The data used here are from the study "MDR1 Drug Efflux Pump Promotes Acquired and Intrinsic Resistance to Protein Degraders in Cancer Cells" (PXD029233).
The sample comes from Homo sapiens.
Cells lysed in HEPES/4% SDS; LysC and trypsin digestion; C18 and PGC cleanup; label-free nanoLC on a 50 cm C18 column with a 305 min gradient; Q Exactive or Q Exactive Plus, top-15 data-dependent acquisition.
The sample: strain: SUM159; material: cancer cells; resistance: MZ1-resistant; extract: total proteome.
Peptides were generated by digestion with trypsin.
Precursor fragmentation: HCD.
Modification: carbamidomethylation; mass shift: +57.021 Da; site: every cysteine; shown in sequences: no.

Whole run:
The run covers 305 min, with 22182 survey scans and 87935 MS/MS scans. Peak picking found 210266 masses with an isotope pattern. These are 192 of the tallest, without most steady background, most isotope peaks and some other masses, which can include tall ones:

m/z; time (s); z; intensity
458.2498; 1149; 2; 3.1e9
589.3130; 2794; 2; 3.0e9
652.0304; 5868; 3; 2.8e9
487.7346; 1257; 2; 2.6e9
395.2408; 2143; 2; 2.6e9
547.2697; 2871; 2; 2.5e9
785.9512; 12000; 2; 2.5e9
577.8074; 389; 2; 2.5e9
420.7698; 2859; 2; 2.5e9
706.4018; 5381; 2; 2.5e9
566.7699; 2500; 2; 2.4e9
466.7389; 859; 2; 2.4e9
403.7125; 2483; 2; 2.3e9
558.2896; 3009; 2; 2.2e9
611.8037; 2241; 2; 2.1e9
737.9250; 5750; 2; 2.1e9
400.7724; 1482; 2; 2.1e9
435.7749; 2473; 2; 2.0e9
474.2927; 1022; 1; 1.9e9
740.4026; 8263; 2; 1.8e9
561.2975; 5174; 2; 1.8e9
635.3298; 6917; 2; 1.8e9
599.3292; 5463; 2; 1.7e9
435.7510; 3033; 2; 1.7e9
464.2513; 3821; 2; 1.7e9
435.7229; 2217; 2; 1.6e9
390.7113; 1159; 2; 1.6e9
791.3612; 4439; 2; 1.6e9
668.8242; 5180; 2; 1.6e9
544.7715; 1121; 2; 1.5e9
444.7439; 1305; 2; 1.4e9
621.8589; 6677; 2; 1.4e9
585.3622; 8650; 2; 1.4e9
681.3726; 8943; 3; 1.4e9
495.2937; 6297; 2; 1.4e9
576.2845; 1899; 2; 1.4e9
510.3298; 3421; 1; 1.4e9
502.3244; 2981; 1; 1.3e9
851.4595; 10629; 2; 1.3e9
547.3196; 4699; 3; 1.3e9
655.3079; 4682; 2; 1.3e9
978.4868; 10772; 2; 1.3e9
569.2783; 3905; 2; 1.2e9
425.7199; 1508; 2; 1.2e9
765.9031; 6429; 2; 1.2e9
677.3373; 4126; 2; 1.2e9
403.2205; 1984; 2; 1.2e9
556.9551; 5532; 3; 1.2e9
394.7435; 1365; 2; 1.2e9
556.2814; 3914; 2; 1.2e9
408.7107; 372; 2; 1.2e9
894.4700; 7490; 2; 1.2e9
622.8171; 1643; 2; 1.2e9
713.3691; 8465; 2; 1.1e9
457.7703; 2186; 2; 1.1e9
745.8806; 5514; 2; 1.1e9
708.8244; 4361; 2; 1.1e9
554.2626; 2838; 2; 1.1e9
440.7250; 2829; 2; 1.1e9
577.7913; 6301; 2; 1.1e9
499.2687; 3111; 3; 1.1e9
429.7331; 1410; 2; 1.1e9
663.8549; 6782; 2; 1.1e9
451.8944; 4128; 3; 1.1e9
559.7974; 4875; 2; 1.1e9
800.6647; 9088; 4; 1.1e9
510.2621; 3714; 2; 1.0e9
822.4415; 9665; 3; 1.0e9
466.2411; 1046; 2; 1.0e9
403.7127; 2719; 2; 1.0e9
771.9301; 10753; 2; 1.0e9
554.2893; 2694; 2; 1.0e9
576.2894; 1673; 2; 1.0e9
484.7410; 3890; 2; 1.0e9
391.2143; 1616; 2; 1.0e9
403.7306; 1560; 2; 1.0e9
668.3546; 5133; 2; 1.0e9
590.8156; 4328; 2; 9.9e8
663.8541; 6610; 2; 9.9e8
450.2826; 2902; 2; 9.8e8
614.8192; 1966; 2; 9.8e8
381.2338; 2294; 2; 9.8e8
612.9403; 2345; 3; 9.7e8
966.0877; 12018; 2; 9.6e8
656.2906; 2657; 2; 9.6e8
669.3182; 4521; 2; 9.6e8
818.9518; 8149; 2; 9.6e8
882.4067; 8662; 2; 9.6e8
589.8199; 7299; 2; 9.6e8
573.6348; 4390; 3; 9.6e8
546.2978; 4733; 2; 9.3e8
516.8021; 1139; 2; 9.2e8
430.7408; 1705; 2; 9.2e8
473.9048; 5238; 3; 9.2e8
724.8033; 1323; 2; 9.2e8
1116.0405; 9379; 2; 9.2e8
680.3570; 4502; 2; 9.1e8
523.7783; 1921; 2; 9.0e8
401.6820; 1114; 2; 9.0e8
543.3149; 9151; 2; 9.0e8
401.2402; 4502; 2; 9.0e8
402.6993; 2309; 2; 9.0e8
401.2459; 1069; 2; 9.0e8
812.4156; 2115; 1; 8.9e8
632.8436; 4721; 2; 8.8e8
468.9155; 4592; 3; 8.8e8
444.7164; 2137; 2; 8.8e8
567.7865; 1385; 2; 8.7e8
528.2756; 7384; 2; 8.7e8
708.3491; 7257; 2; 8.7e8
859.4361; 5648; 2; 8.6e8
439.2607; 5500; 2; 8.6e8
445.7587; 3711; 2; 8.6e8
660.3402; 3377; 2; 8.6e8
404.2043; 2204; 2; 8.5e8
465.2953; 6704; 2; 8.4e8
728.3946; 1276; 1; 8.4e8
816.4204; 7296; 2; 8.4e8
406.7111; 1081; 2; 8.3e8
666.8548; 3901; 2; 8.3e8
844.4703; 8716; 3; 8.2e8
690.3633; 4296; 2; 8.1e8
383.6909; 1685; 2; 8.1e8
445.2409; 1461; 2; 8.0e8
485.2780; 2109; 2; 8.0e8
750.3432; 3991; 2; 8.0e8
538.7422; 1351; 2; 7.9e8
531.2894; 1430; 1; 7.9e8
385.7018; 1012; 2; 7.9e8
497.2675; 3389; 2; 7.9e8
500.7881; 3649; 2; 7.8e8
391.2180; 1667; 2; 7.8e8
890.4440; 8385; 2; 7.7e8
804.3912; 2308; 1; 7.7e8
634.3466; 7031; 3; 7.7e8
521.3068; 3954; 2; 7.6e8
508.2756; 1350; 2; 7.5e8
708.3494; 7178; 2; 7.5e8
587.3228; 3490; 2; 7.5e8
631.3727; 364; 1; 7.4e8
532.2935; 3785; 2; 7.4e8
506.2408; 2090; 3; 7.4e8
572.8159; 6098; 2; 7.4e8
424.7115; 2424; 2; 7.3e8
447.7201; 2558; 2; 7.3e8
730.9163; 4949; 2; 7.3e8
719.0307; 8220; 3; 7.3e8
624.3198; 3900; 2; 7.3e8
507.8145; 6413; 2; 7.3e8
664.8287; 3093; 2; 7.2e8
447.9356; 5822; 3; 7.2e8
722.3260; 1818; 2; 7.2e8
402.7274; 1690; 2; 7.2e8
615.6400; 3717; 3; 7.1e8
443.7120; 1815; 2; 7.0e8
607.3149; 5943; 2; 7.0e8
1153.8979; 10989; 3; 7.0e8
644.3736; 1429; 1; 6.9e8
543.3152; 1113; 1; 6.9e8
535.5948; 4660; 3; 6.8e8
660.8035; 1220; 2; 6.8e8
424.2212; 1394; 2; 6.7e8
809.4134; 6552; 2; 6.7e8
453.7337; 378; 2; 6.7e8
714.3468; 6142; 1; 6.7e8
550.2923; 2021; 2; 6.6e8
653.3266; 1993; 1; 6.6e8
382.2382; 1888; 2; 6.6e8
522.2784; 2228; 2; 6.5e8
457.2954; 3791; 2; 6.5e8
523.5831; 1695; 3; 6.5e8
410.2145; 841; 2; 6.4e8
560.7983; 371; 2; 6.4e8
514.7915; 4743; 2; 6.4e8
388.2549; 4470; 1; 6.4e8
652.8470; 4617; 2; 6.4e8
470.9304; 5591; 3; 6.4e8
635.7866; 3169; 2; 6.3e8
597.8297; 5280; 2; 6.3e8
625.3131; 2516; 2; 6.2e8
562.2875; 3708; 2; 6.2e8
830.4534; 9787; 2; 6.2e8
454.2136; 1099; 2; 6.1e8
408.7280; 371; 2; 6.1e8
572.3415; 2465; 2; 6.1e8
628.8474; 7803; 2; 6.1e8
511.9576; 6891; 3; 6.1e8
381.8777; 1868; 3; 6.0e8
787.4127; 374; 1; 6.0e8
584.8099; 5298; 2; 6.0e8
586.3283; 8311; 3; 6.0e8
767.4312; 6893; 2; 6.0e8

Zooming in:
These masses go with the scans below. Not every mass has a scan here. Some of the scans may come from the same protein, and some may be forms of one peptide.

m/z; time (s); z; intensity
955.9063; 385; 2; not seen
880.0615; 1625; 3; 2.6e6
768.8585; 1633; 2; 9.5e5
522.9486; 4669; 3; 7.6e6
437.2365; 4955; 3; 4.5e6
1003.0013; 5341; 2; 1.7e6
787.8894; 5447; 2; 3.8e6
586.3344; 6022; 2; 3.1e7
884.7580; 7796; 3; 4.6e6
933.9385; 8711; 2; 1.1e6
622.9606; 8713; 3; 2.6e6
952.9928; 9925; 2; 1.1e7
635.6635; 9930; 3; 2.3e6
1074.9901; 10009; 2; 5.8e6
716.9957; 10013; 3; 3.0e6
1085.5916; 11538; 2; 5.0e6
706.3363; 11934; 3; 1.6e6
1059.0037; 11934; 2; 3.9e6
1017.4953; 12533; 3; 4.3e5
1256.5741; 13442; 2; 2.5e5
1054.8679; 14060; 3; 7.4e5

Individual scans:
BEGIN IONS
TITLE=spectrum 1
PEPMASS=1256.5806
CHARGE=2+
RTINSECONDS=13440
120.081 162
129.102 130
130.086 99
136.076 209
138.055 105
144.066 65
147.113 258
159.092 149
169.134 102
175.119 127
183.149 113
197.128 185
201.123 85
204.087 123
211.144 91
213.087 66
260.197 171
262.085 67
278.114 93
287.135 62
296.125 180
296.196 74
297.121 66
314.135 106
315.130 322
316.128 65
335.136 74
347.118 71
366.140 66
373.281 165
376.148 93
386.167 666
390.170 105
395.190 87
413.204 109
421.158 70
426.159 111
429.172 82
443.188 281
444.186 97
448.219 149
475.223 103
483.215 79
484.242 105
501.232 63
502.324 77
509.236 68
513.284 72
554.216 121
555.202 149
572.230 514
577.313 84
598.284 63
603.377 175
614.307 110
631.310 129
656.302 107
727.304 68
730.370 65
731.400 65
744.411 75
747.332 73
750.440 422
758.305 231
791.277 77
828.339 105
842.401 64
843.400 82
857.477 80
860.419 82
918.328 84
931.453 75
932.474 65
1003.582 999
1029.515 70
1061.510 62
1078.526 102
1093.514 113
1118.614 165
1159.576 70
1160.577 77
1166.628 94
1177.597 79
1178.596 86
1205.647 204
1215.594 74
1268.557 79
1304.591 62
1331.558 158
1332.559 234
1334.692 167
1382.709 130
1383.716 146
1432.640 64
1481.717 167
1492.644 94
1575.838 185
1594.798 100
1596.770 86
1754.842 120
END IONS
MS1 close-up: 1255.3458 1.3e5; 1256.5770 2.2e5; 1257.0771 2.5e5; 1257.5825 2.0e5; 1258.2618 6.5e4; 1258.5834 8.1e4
Peptide call: [Acetyl]-TGNAGEWCLM[Oxidation]ESDPGVFTELIK
Assignment confidence: 99%
Fragment matches:
mz,ion
147.113,y(1)+
260.197,y(2)+
373.281,y(3)+
502.324,y(4)+
603.377,y(5)+
750.440,y(6)+
1003.582,y(9)+
1118.614,y(10)+
1205.647,y(11)+
1334.692,y(12)+
1481.717,y(13)+
1594.798,y(14)+
1754.842,y(15)+
144.066,b(1)+
315.130,b(3)+
386.167,b(4)+
443.188,b(5)+
572.230,b(6)+
758.305,b(7)+
129.102,y(1)-H2O+
130.086,y(1)-NH3+
297.121,b(3)-H2O+
426.159,b(5)-NH3+
554.216,b(6)-H2O+
555.202,b(6)-NH3+
287.135,a(3)+
213.087,internal DP
316.128,internal EW
347.118,internal WC
390.170,internal LM[Oxidation]E
421.158,internal CLM[Oxidation]
444.186,internal AGEW
631.310,internal PGVFTE
120.081,F immonium
159.092,W immonium

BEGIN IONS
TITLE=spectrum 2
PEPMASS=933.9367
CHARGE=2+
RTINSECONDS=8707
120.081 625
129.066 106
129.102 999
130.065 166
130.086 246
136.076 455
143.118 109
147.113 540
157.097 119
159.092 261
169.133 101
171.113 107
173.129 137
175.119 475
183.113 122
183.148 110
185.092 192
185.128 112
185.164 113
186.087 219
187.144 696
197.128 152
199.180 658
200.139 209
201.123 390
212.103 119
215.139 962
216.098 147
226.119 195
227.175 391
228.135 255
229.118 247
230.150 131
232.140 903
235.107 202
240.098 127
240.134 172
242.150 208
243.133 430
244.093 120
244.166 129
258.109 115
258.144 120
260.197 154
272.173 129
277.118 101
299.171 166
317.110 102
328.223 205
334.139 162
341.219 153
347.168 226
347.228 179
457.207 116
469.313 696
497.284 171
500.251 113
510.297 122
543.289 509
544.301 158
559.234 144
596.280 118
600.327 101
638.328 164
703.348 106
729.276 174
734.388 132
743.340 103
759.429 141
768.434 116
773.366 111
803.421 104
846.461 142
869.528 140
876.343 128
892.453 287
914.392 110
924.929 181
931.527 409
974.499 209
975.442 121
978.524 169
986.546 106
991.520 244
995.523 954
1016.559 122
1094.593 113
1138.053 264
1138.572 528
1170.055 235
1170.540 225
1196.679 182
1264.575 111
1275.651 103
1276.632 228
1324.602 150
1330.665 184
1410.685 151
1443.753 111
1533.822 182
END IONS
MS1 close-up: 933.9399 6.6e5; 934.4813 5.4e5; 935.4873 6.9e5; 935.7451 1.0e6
Peptide call: EEDAFHFVSYVPVN[Deamidated]GR
Assignment confidence: 99%
Fragment matches:
mz,ion
175.119,y(1)+
232.140,y(2)+
347.168,y(3)+
543.289,y(5)+
892.453,y(8)+
991.520,y(9)+
1275.651,y(11)+
638.328,y(11)++
974.499,y(9)-NH3+
703.348,y(12)-NH3++
924.929,parent-H2O++
334.139,internal DAF
120.081,F immonium
136.076,Y immonium

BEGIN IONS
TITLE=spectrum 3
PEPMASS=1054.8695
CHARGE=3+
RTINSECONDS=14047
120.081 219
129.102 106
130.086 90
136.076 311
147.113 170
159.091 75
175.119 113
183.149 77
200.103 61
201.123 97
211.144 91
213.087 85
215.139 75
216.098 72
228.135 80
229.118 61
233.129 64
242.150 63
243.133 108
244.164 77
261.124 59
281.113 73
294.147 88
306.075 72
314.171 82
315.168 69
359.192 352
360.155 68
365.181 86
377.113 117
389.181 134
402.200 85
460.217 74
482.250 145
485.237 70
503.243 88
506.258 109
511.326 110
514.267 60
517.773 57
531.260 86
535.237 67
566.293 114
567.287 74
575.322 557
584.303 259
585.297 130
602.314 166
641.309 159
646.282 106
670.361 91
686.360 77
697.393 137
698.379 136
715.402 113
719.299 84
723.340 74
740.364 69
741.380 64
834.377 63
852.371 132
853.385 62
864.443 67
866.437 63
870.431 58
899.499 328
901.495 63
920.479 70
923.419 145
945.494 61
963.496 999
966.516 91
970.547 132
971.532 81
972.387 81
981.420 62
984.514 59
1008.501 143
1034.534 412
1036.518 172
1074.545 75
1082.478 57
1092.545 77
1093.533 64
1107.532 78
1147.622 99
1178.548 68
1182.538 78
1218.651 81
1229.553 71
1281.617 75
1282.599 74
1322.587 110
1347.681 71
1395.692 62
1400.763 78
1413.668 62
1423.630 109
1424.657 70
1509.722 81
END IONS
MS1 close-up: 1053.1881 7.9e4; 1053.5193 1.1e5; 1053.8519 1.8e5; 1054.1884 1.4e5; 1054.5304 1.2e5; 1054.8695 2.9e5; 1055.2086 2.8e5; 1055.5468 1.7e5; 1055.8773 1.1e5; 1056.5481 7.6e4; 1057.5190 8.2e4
Peptide call: SSLNTVIFTEPDFSYLEALAPYQPLAM[Oxidation]K with an M+1 precursor
Assignment confidence: 99%
Fragment matches:
mz,ion
147.113,y(1)+
294.147,y(2)+
365.181,y(3)+
575.322,y(5)+
866.437,y(7)+
482.250,y(8)++
1034.534,y(9)+
517.773,y(9)++
1147.622,y(10)+
1218.651,y(11)+
1347.681,y(12)+
402.200,b(4)+
503.243,b(5)+
602.314,b(6)+
715.402,b(7)+
963.496,b(9)+
1092.545,b(10)+
129.102,y(1)-H2O+
130.086,y(1)-NH3+
511.326,y(5)-CH4SO+
686.360,y(6)-NH3+
899.499,y(8)-CH4SO+
920.479,y(16)-H2O++
485.237,b(5)-H2O+
584.303,b(6)-H2O+
585.297,b(6)-NH3+
697.393,b(7)-H2O+
698.379,b(7)-NH3+
945.494,b(9)-H2O+
1074.545,b(10)-H2O+
183.149,internal PL-CO
201.123,internal SL
211.144,internal PL
213.087,internal PD
215.139,internal LE-CO
216.098,internal NT
228.135,internal LN
233.129,internal PY-CO
243.133,internal LE
261.124,internal PY
314.171,internal LEA
315.168,internal SLN
360.155,internal PDF
389.181,internal PYQ
460.217,internal APYQ
120.081,F immonium
136.076,Y immonium

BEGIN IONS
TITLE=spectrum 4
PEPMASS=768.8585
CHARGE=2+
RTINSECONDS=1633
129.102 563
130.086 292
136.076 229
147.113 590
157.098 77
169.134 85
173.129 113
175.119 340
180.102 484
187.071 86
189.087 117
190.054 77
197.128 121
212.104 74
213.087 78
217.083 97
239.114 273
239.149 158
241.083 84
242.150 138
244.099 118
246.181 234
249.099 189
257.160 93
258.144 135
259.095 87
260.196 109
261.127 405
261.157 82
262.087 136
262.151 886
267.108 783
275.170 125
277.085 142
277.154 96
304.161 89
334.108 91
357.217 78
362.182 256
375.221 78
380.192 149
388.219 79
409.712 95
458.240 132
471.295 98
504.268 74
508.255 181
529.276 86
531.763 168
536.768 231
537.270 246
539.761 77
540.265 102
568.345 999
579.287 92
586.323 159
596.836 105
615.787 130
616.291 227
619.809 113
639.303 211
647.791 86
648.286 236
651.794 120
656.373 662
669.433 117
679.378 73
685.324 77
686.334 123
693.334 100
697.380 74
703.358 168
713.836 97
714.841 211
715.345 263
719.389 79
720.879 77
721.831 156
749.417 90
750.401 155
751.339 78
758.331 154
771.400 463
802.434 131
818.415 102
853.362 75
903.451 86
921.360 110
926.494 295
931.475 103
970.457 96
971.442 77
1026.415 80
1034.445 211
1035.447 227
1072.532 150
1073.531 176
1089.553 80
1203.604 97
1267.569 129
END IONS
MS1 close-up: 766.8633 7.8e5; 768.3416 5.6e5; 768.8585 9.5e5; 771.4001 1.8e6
Peptide call: GEM[Oxidation]NYTQEPPVQK
Assignment confidence: 99%
Fragment matches:
mz,ion
147.113,y(1)+
275.170,y(2)+
471.295,y(4)+
568.345,y(5)+
697.380,y(6)+
926.494,y(8)+
1089.553,y(9)+
1203.604,y(10)+
187.071,b(2)+
334.108,b(3)+
129.102,y(1)-H2O+
130.086,y(1)-NH3+
257.160,y(2)-H2O+
258.144,y(2)-NH3+
357.217,y(3)-NH3+
679.378,y(6)-H2O+
1072.532,y(9)-NH3+
536.768,y(9)-NH3++
136.076,Y immonium
537.270,y(9)-NH3++ isotope
1073.531,y(9)-NH3+ isotope

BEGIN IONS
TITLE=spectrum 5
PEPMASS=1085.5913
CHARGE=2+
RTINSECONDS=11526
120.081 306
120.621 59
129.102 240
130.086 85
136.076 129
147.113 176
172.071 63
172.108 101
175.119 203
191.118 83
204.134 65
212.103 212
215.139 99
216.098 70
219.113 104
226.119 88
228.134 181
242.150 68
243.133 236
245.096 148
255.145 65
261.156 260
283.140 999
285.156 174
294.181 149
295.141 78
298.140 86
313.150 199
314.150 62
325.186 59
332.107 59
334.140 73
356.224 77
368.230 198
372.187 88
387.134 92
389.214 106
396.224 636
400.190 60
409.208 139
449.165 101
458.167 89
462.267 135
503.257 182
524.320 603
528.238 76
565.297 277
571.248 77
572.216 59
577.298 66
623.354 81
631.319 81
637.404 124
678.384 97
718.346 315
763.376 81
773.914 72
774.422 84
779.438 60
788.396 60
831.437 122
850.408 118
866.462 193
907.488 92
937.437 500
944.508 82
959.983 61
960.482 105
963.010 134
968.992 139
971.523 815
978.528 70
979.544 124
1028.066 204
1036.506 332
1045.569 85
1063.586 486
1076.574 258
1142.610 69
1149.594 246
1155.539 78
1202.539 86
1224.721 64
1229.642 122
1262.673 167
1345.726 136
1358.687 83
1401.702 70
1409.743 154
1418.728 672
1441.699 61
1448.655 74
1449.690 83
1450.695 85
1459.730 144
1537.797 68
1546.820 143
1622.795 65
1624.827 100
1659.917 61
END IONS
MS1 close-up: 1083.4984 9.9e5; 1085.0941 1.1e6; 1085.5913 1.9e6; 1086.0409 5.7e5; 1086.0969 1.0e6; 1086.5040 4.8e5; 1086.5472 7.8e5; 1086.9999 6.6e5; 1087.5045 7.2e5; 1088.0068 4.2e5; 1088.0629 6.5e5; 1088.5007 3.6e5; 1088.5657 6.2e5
Peptide call: NLGQPIKIRFQESEERPK with an M+1 precursor
Assignment confidence: 65%
Fragment matches:
mz,ion
147.113,y(1)+
1418.728,y(11)+
1546.820,y(12)+
773.914,y(12)++
1659.917,y(13)+
971.523,y(16)++
1028.066,y(17)++
228.134,b(2)+
285.156,b(3)+
623.354,b(6)+
129.102,y(1)-H2O+
130.086,y(1)-NH3+
1401.702,y(11)-NH3+
963.010,y(16)-NH3++
1076.574,parent-NH3++
283.140,internal GQP
396.224,internal LGQP
120.081,F immonium
774.422,y(12)++ isotope

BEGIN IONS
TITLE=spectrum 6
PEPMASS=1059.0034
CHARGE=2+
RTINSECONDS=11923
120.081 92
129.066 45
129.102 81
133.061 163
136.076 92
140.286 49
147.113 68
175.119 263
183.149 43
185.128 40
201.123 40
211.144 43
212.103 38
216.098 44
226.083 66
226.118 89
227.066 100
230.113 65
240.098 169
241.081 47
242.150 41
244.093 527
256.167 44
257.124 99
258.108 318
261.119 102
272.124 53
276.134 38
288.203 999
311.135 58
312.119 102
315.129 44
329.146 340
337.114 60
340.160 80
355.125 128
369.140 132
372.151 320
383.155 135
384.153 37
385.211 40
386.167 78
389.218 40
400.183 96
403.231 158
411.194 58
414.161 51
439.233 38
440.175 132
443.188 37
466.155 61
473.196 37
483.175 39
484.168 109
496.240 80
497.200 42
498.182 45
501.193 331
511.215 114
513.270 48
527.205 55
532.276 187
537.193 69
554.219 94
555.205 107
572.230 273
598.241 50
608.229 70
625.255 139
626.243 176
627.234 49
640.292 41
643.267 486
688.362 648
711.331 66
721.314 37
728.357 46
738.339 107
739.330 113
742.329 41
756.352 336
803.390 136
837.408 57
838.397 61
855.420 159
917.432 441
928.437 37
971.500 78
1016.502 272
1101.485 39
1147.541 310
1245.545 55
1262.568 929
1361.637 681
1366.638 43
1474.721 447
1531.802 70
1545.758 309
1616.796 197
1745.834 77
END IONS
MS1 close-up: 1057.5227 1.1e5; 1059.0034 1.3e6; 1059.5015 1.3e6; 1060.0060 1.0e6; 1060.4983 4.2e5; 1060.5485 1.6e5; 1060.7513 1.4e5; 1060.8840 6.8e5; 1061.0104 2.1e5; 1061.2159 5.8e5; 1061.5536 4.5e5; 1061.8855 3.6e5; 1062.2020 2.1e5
Peptide call: DQQEAALVDMVNDGVEDLR
Assignment confidence: 90%
Fragment matches:
mz,ion
175.119,y(1)+
288.203,y(2)+
403.231,y(3)+
532.276,y(4)+
688.362,y(6)+
803.390,y(7)+
917.432,y(8)+
1016.502,y(9)+
1147.541,y(10)+
1262.568,y(11)+
1361.637,y(12)+
1474.721,y(13)+
1545.758,y(14)+
1616.796,y(15)+
1745.834,y(16)+
244.093,b(2)+
372.151,b(3)+
501.193,b(4)+
572.230,b(5)+
643.267,b(6)+
756.352,b(7)+
855.420,b(8)+
1101.485,b(10)+
1245.545,y(11)-NH3+
226.083,b(2)-H2O+
227.066,b(2)-NH3+
355.125,b(3)-NH3+
484.168,b(4)-NH3+
554.219,b(5)-H2O+
555.205,b(5)-NH3+
625.255,b(6)-H2O+
626.243,b(6)-NH3+
738.339,b(7)-H2O+
739.330,b(7)-NH3+
837.408,b(8)-H2O+
838.397,b(8)-NH3+
216.098,a(2)+
473.196,a(4)+
728.357,a(7)+
185.128,internal AL
230.113,internal QE-CO
240.098,internal QE-H2O
256.167,internal AAL
257.124,internal QQ
258.108,internal QE
272.124,internal EAA
311.135,internal QEA-H2O
329.146,internal QEA
386.167,internal QQE
400.183,internal QEAA

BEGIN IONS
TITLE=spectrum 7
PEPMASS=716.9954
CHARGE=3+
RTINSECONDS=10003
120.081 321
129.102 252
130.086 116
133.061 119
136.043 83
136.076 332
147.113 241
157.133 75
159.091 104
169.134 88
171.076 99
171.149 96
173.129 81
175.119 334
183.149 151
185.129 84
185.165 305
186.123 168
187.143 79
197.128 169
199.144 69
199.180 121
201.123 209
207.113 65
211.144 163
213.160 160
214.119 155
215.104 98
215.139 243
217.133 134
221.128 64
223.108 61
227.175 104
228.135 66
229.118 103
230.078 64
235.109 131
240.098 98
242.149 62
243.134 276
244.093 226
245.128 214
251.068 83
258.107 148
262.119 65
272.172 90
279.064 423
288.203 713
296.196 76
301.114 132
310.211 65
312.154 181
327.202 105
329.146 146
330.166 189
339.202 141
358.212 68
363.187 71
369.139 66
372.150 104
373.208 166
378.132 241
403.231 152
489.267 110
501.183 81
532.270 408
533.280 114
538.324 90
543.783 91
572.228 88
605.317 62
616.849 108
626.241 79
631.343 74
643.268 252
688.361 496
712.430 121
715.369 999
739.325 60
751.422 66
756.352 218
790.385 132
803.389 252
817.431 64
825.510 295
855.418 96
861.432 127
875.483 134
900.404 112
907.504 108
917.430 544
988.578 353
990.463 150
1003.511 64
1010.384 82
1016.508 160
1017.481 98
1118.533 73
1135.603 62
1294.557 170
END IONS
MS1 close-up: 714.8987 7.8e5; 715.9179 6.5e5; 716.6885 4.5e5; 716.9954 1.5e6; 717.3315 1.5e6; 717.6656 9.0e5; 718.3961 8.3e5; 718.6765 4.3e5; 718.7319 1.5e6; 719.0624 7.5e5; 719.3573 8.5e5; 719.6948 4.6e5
Against scan 6, this peptide measures about 31.97 Da heavier. Recurring here: scan 6's y(1)+, y(2)+, y(3)+, y(4)+, y(6)+, y(7)+, y(8)+ and y(9)+. Shifted by that mass: scan 6's y(11)+ to 1294.557.
Peptide call: DQQEAALVDM[Dioxidation]VNDGVEDLR
Assignment confidence: 85%
Fragment matches:
mz,ion
175.119,y(1)+
288.203,y(2)+
403.231,y(3)+
532.270,y(4)+
631.343,y(5)+
688.361,y(6)+
803.389,y(7)+
917.430,y(8)+
1016.508,y(9)+
1294.557,y(11)+
1017.481,y(18)++
244.093,b(2)+
372.150,b(3)+
572.228,b(5)+
643.268,b(6)+
756.352,b(7)+
855.418,b(8)+
900.404,y(8)-NH3+
626.241,b(6)-NH3+
739.325,b(7)-NH3+
329.146,internal QEA
378.132,internal VDM[Dioxidation]

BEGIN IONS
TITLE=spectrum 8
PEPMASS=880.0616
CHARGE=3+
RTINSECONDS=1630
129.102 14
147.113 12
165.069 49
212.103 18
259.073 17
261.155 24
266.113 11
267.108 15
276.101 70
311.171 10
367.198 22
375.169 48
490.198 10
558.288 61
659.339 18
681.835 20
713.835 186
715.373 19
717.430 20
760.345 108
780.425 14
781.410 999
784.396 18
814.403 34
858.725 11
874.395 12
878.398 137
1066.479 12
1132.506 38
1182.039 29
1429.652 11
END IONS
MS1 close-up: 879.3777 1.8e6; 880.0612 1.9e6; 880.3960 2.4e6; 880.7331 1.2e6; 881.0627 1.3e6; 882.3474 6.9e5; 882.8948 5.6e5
Peptide call: M[Oxidation]QVDQEEPHVEEQQQQTPAENK
Assignment confidence: 90%
Fragment matches:
mz,ion
147.113,y(1)+
261.155,y(2)+
558.288,y(5)+
659.339,y(6)+
1429.652,y(12)+
1132.506,y(19)++
1182.039,y(20)++
276.101,b(2)+
375.169,b(3)+
490.198,b(4)+
129.102,y(1)-H2O+
1066.479,y(18)-NH3++
212.103,b(2)-CH4SO+
259.073,b(2)-NH3+
311.171,b(3)-CH4SO+
858.725,parent-CH4SO+++

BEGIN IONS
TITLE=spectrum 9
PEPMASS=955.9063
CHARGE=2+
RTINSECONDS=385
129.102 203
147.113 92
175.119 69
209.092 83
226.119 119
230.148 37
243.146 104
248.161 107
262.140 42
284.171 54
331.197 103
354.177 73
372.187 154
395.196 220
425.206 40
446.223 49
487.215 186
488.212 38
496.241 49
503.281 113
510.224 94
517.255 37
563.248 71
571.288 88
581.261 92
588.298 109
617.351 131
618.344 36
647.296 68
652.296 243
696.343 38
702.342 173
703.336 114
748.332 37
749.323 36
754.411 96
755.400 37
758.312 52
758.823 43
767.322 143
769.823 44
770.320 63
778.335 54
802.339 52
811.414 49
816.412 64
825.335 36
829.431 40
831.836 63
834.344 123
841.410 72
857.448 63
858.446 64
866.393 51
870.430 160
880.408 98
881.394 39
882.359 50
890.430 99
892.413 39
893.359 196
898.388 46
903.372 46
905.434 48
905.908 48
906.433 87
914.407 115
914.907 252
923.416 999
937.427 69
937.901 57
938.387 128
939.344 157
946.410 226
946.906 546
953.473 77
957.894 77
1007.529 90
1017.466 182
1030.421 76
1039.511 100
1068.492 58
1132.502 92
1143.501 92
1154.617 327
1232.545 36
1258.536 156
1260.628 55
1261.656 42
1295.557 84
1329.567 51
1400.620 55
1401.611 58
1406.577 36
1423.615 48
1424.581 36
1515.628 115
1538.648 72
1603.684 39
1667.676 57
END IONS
Peptide call: NKEDQYDHLDAADM[Oxidation]TK with an M+1 precursor
Assignment confidence: 90%
Fragment matches:
mz,ion
147.113,y(1)+
248.161,y(2)+
395.196,y(3)+
510.224,y(4)+
581.261,y(5)+
652.296,y(6)+
767.322,y(7)+
880.408,y(8)+
1017.466,y(9)+
1132.502,y(10)+
1295.557,y(11)+
1423.615,y(12)+
1538.648,y(13)+
769.823,y(13)++
1667.676,y(14)+
834.344,y(14)++
898.388,y(15)++
243.146,b(2)+
372.187,b(3)+
487.215,b(4)+
778.335,b(6)+
893.359,b(7)+
1030.421,b(8)+
1143.501,b(9)+
1258.536,b(10)+
1329.567,b(11)+
1400.620,b(12)+
1515.628,b(13)+
758.312,b(13)++
831.836,b(14)++
882.359,b(15)++
129.102,y(1)-H2O+
230.148,y(2)-H2O+
331.197,y(3)-CH4SO+
446.223,y(4)-CH4SO+
563.248,y(5)-H2O+
588.298,y(6)-CH4SO+
816.412,y(8)-CH4SO+
953.473,y(9)-CH4SO+
1068.492,y(10)-CH4SO+
1406.577,y(12)-NH3+
1603.684,y(14)-CH4SO+
825.335,y(14)-H2O++
866.393,y(15)-CH4SO++
226.119,b(2)-NH3+
354.177,b(3)-H2O+
923.416,parent-CH4SO++
946.410,parent-H2O++
946.906,parent-NH3++
770.320,y(13)++ isotope

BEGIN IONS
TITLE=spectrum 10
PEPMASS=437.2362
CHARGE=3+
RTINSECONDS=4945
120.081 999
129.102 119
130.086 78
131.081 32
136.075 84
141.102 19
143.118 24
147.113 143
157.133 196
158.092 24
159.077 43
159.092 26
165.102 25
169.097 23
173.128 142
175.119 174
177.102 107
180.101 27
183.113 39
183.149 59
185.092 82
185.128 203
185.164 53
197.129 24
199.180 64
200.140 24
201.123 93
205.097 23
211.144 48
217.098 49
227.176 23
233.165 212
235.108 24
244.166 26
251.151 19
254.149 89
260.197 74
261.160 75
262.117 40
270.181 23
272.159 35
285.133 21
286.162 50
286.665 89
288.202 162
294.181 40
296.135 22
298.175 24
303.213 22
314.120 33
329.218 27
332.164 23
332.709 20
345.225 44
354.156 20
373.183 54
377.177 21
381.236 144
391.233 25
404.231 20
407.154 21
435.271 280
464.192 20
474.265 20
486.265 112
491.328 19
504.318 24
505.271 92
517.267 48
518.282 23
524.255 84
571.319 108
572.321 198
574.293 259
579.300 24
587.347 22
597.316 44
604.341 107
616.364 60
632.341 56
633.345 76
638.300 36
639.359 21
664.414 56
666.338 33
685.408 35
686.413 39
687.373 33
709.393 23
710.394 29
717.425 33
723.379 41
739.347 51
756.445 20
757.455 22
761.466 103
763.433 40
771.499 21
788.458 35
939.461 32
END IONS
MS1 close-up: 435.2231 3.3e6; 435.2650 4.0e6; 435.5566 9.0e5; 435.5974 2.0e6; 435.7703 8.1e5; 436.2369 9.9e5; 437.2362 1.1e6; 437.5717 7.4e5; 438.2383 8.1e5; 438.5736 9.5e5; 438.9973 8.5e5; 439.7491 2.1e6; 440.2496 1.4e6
Peptide call: FNLM[Oxidation]AIVSDRK
Assignment confidence: 99%
Fragment matches:
mz,ion
147.113,y(1)+
303.213,y(2)+
505.271,y(4)+
604.341,y(5)+
717.425,y(6)+
788.458,y(7)+
262.117,b(2)+
129.102,y(1)-H2O+
130.086,y(1)-NH3+
332.164,internal LM[Oxidation]A
120.081,F immonium

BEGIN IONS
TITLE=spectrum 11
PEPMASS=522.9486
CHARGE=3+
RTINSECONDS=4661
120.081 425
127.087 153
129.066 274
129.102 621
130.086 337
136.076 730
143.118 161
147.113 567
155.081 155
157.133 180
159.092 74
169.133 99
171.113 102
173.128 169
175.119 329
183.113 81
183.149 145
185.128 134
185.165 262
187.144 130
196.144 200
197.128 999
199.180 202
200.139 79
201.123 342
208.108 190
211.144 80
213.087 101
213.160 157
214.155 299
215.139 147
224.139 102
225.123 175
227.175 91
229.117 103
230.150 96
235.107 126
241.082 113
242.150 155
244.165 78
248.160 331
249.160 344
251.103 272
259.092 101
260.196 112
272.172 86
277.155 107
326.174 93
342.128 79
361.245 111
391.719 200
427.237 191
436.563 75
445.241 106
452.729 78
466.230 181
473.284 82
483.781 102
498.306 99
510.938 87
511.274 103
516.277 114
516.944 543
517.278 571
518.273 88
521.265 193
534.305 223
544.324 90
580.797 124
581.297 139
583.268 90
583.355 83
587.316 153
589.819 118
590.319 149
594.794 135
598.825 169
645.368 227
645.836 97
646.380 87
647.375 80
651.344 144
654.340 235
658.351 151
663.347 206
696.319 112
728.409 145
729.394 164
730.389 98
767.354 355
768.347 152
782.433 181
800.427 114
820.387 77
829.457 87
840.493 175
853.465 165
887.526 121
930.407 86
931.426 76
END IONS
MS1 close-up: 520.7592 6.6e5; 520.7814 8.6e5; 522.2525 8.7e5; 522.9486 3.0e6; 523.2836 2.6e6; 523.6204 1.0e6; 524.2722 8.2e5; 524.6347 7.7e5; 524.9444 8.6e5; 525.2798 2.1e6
Peptide call: QIEETLAHFHLTK
Assignment confidence: 99%
Fragment matches:
mz,ion
147.113,y(1)+
248.160,y(2)+
361.245,y(3)+
498.306,y(4)+
645.368,y(5)+
782.433,y(6)+
391.719,y(6)++
853.465,y(7)+
427.237,y(7)++
483.781,y(8)++
534.305,y(9)++
598.825,y(10)++
663.347,y(11)++
242.150,b(2)+
129.102,y(1)-H2O+
130.086,y(1)-NH3+
230.150,y(2)-H2O+
589.819,y(10)-H2O++
654.340,y(11)-H2O++
224.139,b(2)-H2O+
225.123,b(2)-NH3+
583.268,b(5)-H2O+
452.729,b(8)-H2O++
594.794,b(10)-H2O++
214.155,a(2)+
516.944,parent-H2O+++
120.081,F immonium
517.278,parent-H2O+++ isotope
590.319,y(10)-H2O++ isotope

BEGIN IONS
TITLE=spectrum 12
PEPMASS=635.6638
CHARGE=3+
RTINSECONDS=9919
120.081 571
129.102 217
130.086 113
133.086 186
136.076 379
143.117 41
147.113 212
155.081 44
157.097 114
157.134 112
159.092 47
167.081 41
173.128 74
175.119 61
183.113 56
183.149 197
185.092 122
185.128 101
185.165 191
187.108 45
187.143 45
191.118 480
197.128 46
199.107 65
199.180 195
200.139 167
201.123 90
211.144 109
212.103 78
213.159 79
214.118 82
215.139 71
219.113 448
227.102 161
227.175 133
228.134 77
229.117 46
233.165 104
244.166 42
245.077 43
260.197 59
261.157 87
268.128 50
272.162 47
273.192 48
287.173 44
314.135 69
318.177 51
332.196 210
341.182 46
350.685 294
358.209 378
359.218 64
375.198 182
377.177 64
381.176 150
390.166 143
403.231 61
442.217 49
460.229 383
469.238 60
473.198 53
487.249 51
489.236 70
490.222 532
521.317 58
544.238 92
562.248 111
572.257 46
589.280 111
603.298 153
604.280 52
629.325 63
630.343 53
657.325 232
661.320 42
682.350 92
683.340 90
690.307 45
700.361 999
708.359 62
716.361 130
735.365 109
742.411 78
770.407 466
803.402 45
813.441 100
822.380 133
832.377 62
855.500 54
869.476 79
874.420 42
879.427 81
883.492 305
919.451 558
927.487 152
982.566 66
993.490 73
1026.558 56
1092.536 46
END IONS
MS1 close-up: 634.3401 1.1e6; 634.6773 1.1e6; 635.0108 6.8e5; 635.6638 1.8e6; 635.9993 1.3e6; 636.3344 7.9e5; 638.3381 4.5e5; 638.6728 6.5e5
Peptide call: AFLASPEYVNLPIN[Deamidated]GNGK
Assignment confidence: 98%
Fragment matches:
mz,ion
147.113,y(1)+
318.177,y(3)+
375.198,y(4)+
490.222,y(5)+
700.361,y(7)+
350.685,y(7)++
813.441,y(8)+
927.487,y(9)+
1026.558,y(10)+
708.359,y(13)++
219.113,b(2)+
332.196,b(3)+
403.231,b(4)+
716.361,b(7)+
879.427,b(8)+
1092.536,b(10)+
129.102,y(1)-H2O+
130.086,y(1)-NH3+
187.108,y(2)-NH3+
473.198,y(5)-NH3+
683.340,y(7)-NH3+
191.118,a(2)+
272.162,internal LAS
314.135,internal SPE
390.166,internal PEY
489.236,internal PEYV
120.081,F immonium
136.076,Y immonium

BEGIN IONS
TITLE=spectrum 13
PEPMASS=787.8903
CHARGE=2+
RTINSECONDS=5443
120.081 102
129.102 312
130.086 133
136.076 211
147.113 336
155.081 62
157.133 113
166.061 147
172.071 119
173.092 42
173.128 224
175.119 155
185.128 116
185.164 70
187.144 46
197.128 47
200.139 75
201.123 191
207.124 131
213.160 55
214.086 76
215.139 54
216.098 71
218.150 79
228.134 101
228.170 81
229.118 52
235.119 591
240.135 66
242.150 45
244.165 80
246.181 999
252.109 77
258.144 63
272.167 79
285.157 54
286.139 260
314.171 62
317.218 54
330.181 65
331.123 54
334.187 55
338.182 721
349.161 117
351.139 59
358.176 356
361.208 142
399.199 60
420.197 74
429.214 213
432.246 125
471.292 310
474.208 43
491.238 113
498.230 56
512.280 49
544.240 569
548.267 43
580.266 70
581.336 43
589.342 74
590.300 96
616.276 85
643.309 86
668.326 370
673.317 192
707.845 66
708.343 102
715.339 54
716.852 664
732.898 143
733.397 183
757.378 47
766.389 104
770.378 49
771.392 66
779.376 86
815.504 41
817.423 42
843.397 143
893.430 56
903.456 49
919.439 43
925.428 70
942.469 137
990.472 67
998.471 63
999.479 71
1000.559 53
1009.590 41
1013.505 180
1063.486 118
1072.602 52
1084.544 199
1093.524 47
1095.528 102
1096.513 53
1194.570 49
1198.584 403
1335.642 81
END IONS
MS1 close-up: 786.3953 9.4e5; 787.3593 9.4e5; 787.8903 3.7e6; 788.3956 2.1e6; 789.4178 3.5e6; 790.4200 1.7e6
Peptide call: GNINICLM[Oxidation]GDPGVAK
Assignment confidence: 90%
Fragment matches:
mz,ion
147.113,y(1)+
218.150,y(2)+
317.218,y(3)+
471.292,y(5)+
903.456,y(9)+
1063.486,y(10)+
172.071,b(2)+
285.157,b(3)+
399.199,b(4)+
512.280,b(5)+
129.102,y(1)-H2O+
130.086,y(1)-NH3+
200.139,y(2)-H2O+
201.123,y(2)-NH3+
779.376,parent-NH3++

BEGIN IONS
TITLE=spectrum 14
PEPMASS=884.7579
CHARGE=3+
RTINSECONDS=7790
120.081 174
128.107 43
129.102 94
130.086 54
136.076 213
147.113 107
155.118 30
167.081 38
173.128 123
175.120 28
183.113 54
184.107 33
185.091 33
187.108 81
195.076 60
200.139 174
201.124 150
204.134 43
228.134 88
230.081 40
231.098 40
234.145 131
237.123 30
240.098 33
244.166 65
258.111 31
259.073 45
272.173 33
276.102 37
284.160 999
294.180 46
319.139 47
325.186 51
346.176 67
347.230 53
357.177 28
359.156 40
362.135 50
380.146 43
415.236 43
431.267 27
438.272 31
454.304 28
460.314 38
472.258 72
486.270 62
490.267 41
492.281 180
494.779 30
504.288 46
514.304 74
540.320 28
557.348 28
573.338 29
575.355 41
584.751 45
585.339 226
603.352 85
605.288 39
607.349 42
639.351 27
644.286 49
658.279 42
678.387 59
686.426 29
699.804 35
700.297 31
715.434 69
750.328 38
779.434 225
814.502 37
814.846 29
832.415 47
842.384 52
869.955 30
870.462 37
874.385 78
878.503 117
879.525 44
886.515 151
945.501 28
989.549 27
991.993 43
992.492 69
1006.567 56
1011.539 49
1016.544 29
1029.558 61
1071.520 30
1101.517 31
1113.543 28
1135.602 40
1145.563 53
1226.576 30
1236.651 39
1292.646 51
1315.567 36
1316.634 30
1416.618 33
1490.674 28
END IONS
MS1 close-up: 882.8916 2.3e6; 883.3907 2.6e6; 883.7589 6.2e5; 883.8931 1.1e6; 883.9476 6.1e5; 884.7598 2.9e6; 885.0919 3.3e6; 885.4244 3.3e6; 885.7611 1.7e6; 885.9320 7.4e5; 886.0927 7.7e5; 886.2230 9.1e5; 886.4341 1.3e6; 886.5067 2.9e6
Peptide call: VTYM[Oxidation]EEERNFTTEQVTAM[Oxidation]LLSK
Assignment confidence: 99%
Fragment matches:
mz,ion
147.113,y(1)+
234.145,y(2)+
347.230,y(3)+
460.314,y(4)+
607.349,y(5)+
678.387,y(6)+
779.434,y(7)+
878.503,y(8)+
1006.567,y(9)+
1135.602,y(10)+
1236.651,y(11)+
1071.520,y(18)++
1226.576,y(20)++
201.124,b(2)+
584.751,b(9)++
1315.567,b(10)+
658.279,b(10)++
1416.618,b(11)+
129.102,y(1)-H2O+
130.086,y(1)-NH3+
715.434,y(7)-CH4SO+
814.502,y(8)-CH4SO+
494.779,y(9)-H2O++
183.113,b(2)-H2O+
346.176,b(3)-H2O+
699.804,b(11)-H2O++
700.297,b(11)-NH3++
750.328,b(12)-H2O++
814.846,b(13)-H2O++
173.128,a(2)+
357.177,internal EQV
359.156,internal TEQ
120.081,F immonium
136.076,Y immonium

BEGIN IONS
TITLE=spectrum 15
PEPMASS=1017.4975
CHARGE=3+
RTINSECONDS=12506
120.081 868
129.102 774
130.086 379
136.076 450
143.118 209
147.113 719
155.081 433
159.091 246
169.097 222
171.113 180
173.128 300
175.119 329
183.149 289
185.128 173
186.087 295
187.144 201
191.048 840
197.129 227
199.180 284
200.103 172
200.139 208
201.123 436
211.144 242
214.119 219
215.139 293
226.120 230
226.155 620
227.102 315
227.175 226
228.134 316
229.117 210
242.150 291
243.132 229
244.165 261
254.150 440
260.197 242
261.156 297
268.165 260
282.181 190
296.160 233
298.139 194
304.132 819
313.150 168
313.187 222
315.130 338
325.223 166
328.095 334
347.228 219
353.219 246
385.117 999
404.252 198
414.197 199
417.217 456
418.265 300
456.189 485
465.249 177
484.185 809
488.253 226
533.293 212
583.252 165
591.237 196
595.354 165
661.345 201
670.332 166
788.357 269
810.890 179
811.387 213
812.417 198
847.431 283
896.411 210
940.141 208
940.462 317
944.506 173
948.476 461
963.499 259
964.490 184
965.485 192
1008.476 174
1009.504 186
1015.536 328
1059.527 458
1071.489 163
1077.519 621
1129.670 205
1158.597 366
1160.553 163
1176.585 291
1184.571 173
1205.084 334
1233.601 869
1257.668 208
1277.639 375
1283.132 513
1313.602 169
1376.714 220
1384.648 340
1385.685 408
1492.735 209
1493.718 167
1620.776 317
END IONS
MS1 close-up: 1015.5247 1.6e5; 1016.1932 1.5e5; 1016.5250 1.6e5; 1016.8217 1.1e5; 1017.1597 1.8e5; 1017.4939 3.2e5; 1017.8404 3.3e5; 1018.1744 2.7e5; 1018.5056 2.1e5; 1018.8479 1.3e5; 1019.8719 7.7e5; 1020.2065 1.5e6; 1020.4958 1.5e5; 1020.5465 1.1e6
Peptide call: [Carbamyl]-M[Oxidation]LLADQGQSWKEEVVTVETWQEGSLK
Assignment confidence: 90%
Fragment matches:
mz,ion
147.113,y(1)+
260.197,y(2)+
347.228,y(3)+
404.252,y(4)+
533.293,y(5)+
661.345,y(6)+
847.431,y(7)+
948.476,y(8)+
1077.519,y(9)+
1176.585,y(10)+
1277.639,y(11)+
1376.714,y(12)+
191.048,b(1)+
304.132,b(2)+
417.217,b(3)+
488.253,b(4)+
788.357,b(7)+
129.102,y(1)-H2O+
130.086,y(1)-NH3+
353.219,b(3)-CH4SO+
315.130,internal ADQ
159.091,W immonium

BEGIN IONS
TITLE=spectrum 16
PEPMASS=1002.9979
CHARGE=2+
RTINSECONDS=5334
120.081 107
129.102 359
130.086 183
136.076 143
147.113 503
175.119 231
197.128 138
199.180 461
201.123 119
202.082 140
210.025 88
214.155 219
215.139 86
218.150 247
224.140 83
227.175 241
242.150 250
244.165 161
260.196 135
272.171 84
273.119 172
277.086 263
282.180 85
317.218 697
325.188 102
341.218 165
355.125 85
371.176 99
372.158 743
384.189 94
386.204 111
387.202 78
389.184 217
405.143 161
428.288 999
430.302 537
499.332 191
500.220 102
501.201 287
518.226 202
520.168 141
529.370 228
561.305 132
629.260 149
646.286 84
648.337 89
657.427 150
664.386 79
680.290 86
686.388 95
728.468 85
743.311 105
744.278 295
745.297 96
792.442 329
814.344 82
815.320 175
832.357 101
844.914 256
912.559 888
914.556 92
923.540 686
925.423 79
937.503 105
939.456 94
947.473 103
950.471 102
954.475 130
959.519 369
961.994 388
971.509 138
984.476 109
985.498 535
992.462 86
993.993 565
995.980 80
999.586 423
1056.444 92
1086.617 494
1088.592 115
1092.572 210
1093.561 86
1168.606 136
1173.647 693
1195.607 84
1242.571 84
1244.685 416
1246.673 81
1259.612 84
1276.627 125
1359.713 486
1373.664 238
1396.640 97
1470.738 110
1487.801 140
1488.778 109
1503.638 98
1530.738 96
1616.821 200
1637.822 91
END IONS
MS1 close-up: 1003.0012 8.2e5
Peptide call: QLM[Oxidation]EQDASSSPSAQVIGLK
Assignment confidence: 99%
Fragment matches:
mz,ion
147.113,y(1)+
260.196,y(2)+
317.218,y(3)+
430.302,y(4)+
529.370,y(5)+
657.427,y(6)+
728.468,y(7)+
912.559,y(9)+
999.586,y(10)+
1086.617,y(11)+
1173.647,y(12)+
1244.685,y(13)+
1359.713,y(14)+
1616.821,y(16)+
242.150,b(2)+
389.184,b(3)+
518.226,b(4)+
646.286,b(5)+
832.357,b(7)+
129.102,y(1)-H2O+
130.086,y(1)-NH3+
1470.738,y(15)-NH3+
224.140,b(2)-H2O+
325.188,b(3)-CH4SO+
371.176,b(3)-H2O+
372.158,b(3)-NH3+
500.220,b(4)-H2O+
501.201,b(4)-NH3+
629.260,b(5)-NH3+
743.311,b(6)-H2O+
744.278,b(6)-NH3+
814.344,b(7)-H2O+
815.320,b(7)-NH3+
214.155,a(2)+
993.993,parent-H2O++
277.086,internal M[Oxidation]E
341.218,internal QVI
384.189,internal PSAQ
386.204,internal SAQV
405.143,internal M[Oxidation]EQ
520.168,internal M[Oxidation]EQD

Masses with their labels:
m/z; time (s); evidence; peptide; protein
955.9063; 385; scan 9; NKEDQYDHLDAADM[Oxidation]TK with an M+1 precursor; HSPA4
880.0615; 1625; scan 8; M[Oxidation]QVDQEEPHVEEQQQQTPAENK; HSPA4
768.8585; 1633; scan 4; GEM[Oxidation]NYTQEPPVQK; OSBPL3
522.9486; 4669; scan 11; QIEETLAHFHLTK; HK1
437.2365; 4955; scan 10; FNLM[Oxidation]AIVSDRK; UCHL5
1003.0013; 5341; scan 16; QLM[Oxidation]EQDASSSPSAQVIGLK; OSBPL3
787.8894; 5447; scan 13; GNINICLM[Oxidation]GDPGVAK; MCM7
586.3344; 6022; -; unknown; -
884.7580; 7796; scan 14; VTYM[Oxidation]EEERNFTTEQVTAM[Oxidation]LLSK; HSPA4
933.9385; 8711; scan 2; EEDAFHFVSYVPVN[Deamidated]GR; UCHL5
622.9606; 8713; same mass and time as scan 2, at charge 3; EEDAFHFVSYVPVN[Deamidated]GR; UCHL5
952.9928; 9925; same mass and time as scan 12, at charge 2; AFLASPEYVNLPIN[Deamidated]GNGK; GSTP1
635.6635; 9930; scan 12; AFLASPEYVNLPIN[Deamidated]GNGK; GSTP1
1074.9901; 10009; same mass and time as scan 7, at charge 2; DQQEAALVDM[Dioxidation]VNDGVEDLR; GSTP1
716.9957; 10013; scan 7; DQQEAALVDM[Dioxidation]VNDGVEDLR; GSTP1
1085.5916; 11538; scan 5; NLGQPIKIRFQESEERPK with an M+1 precursor (uncertain); HSPA4, if the peptide is right
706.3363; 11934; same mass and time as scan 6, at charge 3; DQQEAALVDMVNDGVEDLR; GSTP1
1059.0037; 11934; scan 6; DQQEAALVDMVNDGVEDLR; GSTP1
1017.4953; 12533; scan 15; [Carbamyl]-M[Oxidation]LLADQGQSWKEEVVTVETWQEGSLK; GSTP1
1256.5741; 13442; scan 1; [Acetyl]-TGNAGEWCLM[Oxidation]ESDPGVFTELIK; UCHL5
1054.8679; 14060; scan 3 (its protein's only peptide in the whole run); SSLNTVIFTEPDFSYLEALAPYQPLAM[Oxidation]K with an M+1 precursor; INTS9 (rests on one peptide)

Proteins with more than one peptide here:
- Scans 1, 2 and 10: 3 peptides of Ubiquitin carboxyl-terminal hydrolase isozyme L5 (UCHL5, Q9Y5K5). These scans cover residues 2-23, 159-174 and 218-228 of its 329 residues.
- Scans 4 and 16: 2 peptides of Oxysterol-binding protein-related protein 3 (OSBPL3, Q9H4L5). These scans cover residues 43-55 and 363-381 of its 887 residues.
- Scans 6, 7, 12 and 15: 3 peptides of Glutathione S-transferase P (GSTP1, P09211). These scans cover residues 20-45, 83-101 and 192-209 of its 210 residues.
- Scans 8, 9 and 14: 3 peptides of Heat shock 70 kDa protein 4 (HSPA4, P34932). These scans cover residues 103-124, 522-543 and 718-733 of its 840 residues. Scan 5 may belong here too.